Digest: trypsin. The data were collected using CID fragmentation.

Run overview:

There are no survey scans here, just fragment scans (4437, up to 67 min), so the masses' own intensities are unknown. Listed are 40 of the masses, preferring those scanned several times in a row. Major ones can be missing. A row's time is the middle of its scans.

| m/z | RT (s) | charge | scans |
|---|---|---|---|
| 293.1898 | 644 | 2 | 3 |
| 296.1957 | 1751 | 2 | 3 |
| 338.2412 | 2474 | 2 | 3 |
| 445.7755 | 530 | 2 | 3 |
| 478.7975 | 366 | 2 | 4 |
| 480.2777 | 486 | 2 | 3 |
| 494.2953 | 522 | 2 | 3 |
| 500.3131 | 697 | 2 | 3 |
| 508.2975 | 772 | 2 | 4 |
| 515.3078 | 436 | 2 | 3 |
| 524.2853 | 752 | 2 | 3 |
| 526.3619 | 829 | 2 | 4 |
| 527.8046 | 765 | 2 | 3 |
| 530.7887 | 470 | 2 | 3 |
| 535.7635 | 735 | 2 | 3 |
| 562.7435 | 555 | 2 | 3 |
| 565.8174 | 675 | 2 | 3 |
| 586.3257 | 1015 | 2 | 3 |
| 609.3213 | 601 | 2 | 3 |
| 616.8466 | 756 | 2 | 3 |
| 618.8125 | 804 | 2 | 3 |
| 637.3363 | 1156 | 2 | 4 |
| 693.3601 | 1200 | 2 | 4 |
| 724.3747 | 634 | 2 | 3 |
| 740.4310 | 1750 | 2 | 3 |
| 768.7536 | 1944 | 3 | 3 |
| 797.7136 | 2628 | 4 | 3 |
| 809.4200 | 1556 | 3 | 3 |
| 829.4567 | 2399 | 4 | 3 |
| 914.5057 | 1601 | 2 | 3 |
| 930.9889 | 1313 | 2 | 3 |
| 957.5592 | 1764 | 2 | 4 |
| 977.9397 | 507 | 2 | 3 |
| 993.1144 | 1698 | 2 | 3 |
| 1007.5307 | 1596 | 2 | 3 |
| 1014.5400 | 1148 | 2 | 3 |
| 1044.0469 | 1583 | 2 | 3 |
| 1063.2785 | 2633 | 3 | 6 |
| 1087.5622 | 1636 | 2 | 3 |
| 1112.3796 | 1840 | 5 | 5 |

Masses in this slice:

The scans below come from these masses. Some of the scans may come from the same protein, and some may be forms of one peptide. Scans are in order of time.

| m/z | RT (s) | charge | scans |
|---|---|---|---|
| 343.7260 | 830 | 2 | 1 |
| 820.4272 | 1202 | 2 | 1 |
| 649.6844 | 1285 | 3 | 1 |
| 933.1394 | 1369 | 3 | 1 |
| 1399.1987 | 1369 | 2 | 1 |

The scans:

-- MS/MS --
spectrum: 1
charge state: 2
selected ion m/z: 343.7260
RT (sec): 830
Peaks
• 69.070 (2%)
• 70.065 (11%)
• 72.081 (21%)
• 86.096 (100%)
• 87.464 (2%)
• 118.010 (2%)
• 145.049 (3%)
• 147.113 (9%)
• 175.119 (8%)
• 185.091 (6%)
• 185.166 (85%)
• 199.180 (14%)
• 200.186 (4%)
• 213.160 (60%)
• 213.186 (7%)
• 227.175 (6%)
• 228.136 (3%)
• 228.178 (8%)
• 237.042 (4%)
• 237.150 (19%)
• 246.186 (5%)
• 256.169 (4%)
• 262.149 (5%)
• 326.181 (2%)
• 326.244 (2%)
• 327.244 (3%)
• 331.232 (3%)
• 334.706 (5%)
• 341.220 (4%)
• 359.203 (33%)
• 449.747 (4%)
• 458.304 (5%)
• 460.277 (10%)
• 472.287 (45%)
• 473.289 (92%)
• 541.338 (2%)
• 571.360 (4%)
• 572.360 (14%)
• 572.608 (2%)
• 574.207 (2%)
Peptide call: VLAGAVR isolated at M+1 (very weak, 20%) or VLGALGR isolated at M+1 (very weak, 20%) or VIGAAVR isolated at M+1 (very weak, 10%)
Identified fragments, taking the likeliest candidate: 72.081 = immonium V, 86.096 = immonium L/I, 175.119 = y1, 185.166 = a2, 213.160 = b2, 228.136 = int. GAV, 237.150 = y5(2+), 334.706 = precursor-17(2+), 341.220 = b4, 473.289 = y5

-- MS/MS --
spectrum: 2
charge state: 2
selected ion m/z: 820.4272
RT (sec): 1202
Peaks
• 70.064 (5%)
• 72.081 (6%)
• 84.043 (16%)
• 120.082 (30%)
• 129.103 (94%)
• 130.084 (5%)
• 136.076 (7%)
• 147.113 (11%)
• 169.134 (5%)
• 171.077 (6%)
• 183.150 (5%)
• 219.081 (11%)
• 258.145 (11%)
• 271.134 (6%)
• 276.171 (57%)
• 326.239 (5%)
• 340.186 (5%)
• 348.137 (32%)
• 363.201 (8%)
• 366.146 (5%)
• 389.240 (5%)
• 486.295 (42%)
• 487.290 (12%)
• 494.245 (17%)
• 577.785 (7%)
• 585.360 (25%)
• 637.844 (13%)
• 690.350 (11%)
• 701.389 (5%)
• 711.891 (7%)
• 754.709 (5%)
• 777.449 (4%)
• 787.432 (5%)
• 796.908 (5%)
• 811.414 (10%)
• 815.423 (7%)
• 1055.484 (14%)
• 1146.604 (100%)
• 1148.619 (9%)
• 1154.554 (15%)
Peptide call: MSFKPVYSDVPIEK (very strong, 99%)
Identified fragments: 70.064 = immonium P, 72.081 = immonium V, 120.082 = immonium F, 129.103 = y1-18, 130.084 = y1-17, 136.076 = immonium Y, 147.113 = y1, 219.081 = b2, 258.145 = y2-18, 276.171 = int. FK, 340.186 = int. PIE, 348.137 = b3-18, 363.201 = int. SFK, 366.146 = b3, 389.240 = y3, 486.295 = y4, 494.245 = b4, 577.785 = b10(2+), 585.360 = y5, 787.432 = y7, 811.414 = precursor-18(2+), 1055.484 = b9, 1146.604 = y10, 1154.554 = b10

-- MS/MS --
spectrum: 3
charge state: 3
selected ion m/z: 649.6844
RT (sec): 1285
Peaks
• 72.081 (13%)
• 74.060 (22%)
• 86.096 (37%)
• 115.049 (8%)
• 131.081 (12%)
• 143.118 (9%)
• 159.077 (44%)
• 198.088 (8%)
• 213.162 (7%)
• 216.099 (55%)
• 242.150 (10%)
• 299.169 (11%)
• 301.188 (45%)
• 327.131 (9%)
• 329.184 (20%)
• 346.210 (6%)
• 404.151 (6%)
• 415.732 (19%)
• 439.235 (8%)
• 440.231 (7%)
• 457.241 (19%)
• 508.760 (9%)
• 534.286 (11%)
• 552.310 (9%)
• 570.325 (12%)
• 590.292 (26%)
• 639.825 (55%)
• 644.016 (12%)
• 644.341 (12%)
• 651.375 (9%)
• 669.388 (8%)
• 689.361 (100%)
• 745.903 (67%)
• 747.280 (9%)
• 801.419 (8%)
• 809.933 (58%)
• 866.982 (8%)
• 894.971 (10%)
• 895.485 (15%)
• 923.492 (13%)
Peptide call: TGGLQLVVYADTDSVRPR (very strong, 99%)
Identified fragments: 72.081 = immonium V, 74.060 = a1, 86.096 = immonium L/I, 131.081 = a2, 159.077 = b2, 198.088 = b3-18, 213.162 = int. LV, 216.099 = b3, 242.150 = int. LQ, 299.169 = int. GLQ, 301.188 = a4, 329.184 = b4, 415.732 = y7(2+), 439.235 = b5-18, 457.241 = b5, 508.760 = y9(2+), 552.310 = b6-18, 570.325 = b6, 590.292 = y10(2+), 639.825 = y11(2+), 669.388 = b7, 689.361 = y12(2+), 745.903 = y13(2+), 801.419 = y14-17(2+), 809.933 = y14(2+), 923.492 = y17(2+)

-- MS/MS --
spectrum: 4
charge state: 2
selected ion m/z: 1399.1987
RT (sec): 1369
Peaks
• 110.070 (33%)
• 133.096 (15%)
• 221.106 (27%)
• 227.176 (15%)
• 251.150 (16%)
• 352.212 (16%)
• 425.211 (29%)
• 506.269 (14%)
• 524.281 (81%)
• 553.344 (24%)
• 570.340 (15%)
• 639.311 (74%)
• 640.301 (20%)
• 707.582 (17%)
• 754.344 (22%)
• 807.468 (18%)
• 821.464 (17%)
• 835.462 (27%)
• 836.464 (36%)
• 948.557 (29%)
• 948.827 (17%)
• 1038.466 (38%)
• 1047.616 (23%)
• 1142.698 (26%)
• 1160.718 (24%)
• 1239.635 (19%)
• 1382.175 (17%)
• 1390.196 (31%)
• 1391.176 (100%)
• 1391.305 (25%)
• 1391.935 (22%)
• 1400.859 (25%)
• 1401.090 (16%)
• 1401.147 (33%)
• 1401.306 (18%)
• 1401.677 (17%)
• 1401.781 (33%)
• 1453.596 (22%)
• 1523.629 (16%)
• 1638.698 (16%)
Peptide call: IIETLQHIVLNNQQDFHDDVSYR (very strong, 99%)
Identified fragments: 110.070 = immonium H, 227.176 = b2, 251.150 = int. HI, 425.211 = y3, 506.269 = y4-18, 524.281 = y4, 570.340 = b5, 639.311 = y5, 754.344 = y6, 807.468 = a7, 835.462 = b7, 948.557 = b8, 1038.466 = y8, 1047.616 = b9, 1142.698 = b10-18, 1160.718 = b10, 1390.196 = precursor-18(2+), 1523.629 = y12

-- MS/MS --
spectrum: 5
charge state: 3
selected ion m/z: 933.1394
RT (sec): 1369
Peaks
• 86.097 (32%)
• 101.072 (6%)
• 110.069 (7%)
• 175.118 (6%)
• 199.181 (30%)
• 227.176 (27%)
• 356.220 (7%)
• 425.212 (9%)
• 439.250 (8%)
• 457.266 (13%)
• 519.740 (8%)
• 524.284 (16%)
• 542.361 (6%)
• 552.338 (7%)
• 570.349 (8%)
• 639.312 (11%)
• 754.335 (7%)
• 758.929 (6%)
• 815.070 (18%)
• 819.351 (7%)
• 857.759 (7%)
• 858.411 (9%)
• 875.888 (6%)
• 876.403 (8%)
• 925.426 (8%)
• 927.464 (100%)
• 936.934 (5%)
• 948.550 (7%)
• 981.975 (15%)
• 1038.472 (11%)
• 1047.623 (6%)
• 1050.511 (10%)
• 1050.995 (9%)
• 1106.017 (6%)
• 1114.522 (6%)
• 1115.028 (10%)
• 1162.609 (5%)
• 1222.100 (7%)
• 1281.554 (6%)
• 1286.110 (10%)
Same neutral mass as scan 4, in a different charge state and at about the same time. Recurring here: that scan's b5, b8, b9, y3, y4, y5, y6 and y8.
Peptide call: IIETLQHIVLNNQQDFHDDVSYR (very strong, 99%)
Identified fragments: 86.097 = immonium L/I, 101.072 = immonium Q, 110.069 = immonium H, 175.118 = y1, 199.181 = a2, 227.176 = b2, 356.220 = b3, 425.212 = y3, 439.250 = b4-18, 457.266 = b4, 519.740 = y8(2+), 524.284 = y4, 552.338 = b5-18, 570.349 = b5, 639.312 = y5, 754.335 = y6, 758.929 = b13(2+), 819.351 = y13(2+), 875.888 = y14(2+), 925.426 = y15(2+), 927.464 = precursor-17(3+), 948.550 = b8, 981.975 = y16(2+), 1038.472 = y8, 1047.623 = b9, 1050.511 = y17(2+), 1106.017 = y18-17(2+), 1114.522 = y18(2+), 1115.028 = y18(2+) isotope, 1222.100 = b21-17(2+), 1281.554 = y10, 1286.110 = y21(2+)

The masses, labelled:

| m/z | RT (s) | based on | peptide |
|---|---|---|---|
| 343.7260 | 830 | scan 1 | VLAGAVR isolated at M+1 (only a guess) |
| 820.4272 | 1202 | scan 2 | MSFKPVYSDVPIEK |
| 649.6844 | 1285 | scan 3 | TGGLQLVVYADTDSVRPR |
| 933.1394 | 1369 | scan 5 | IIETLQHIVLNNQQDFHDDVSYR |
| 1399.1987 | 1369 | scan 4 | IIETLQHIVLNNQQDFHDDVSYR |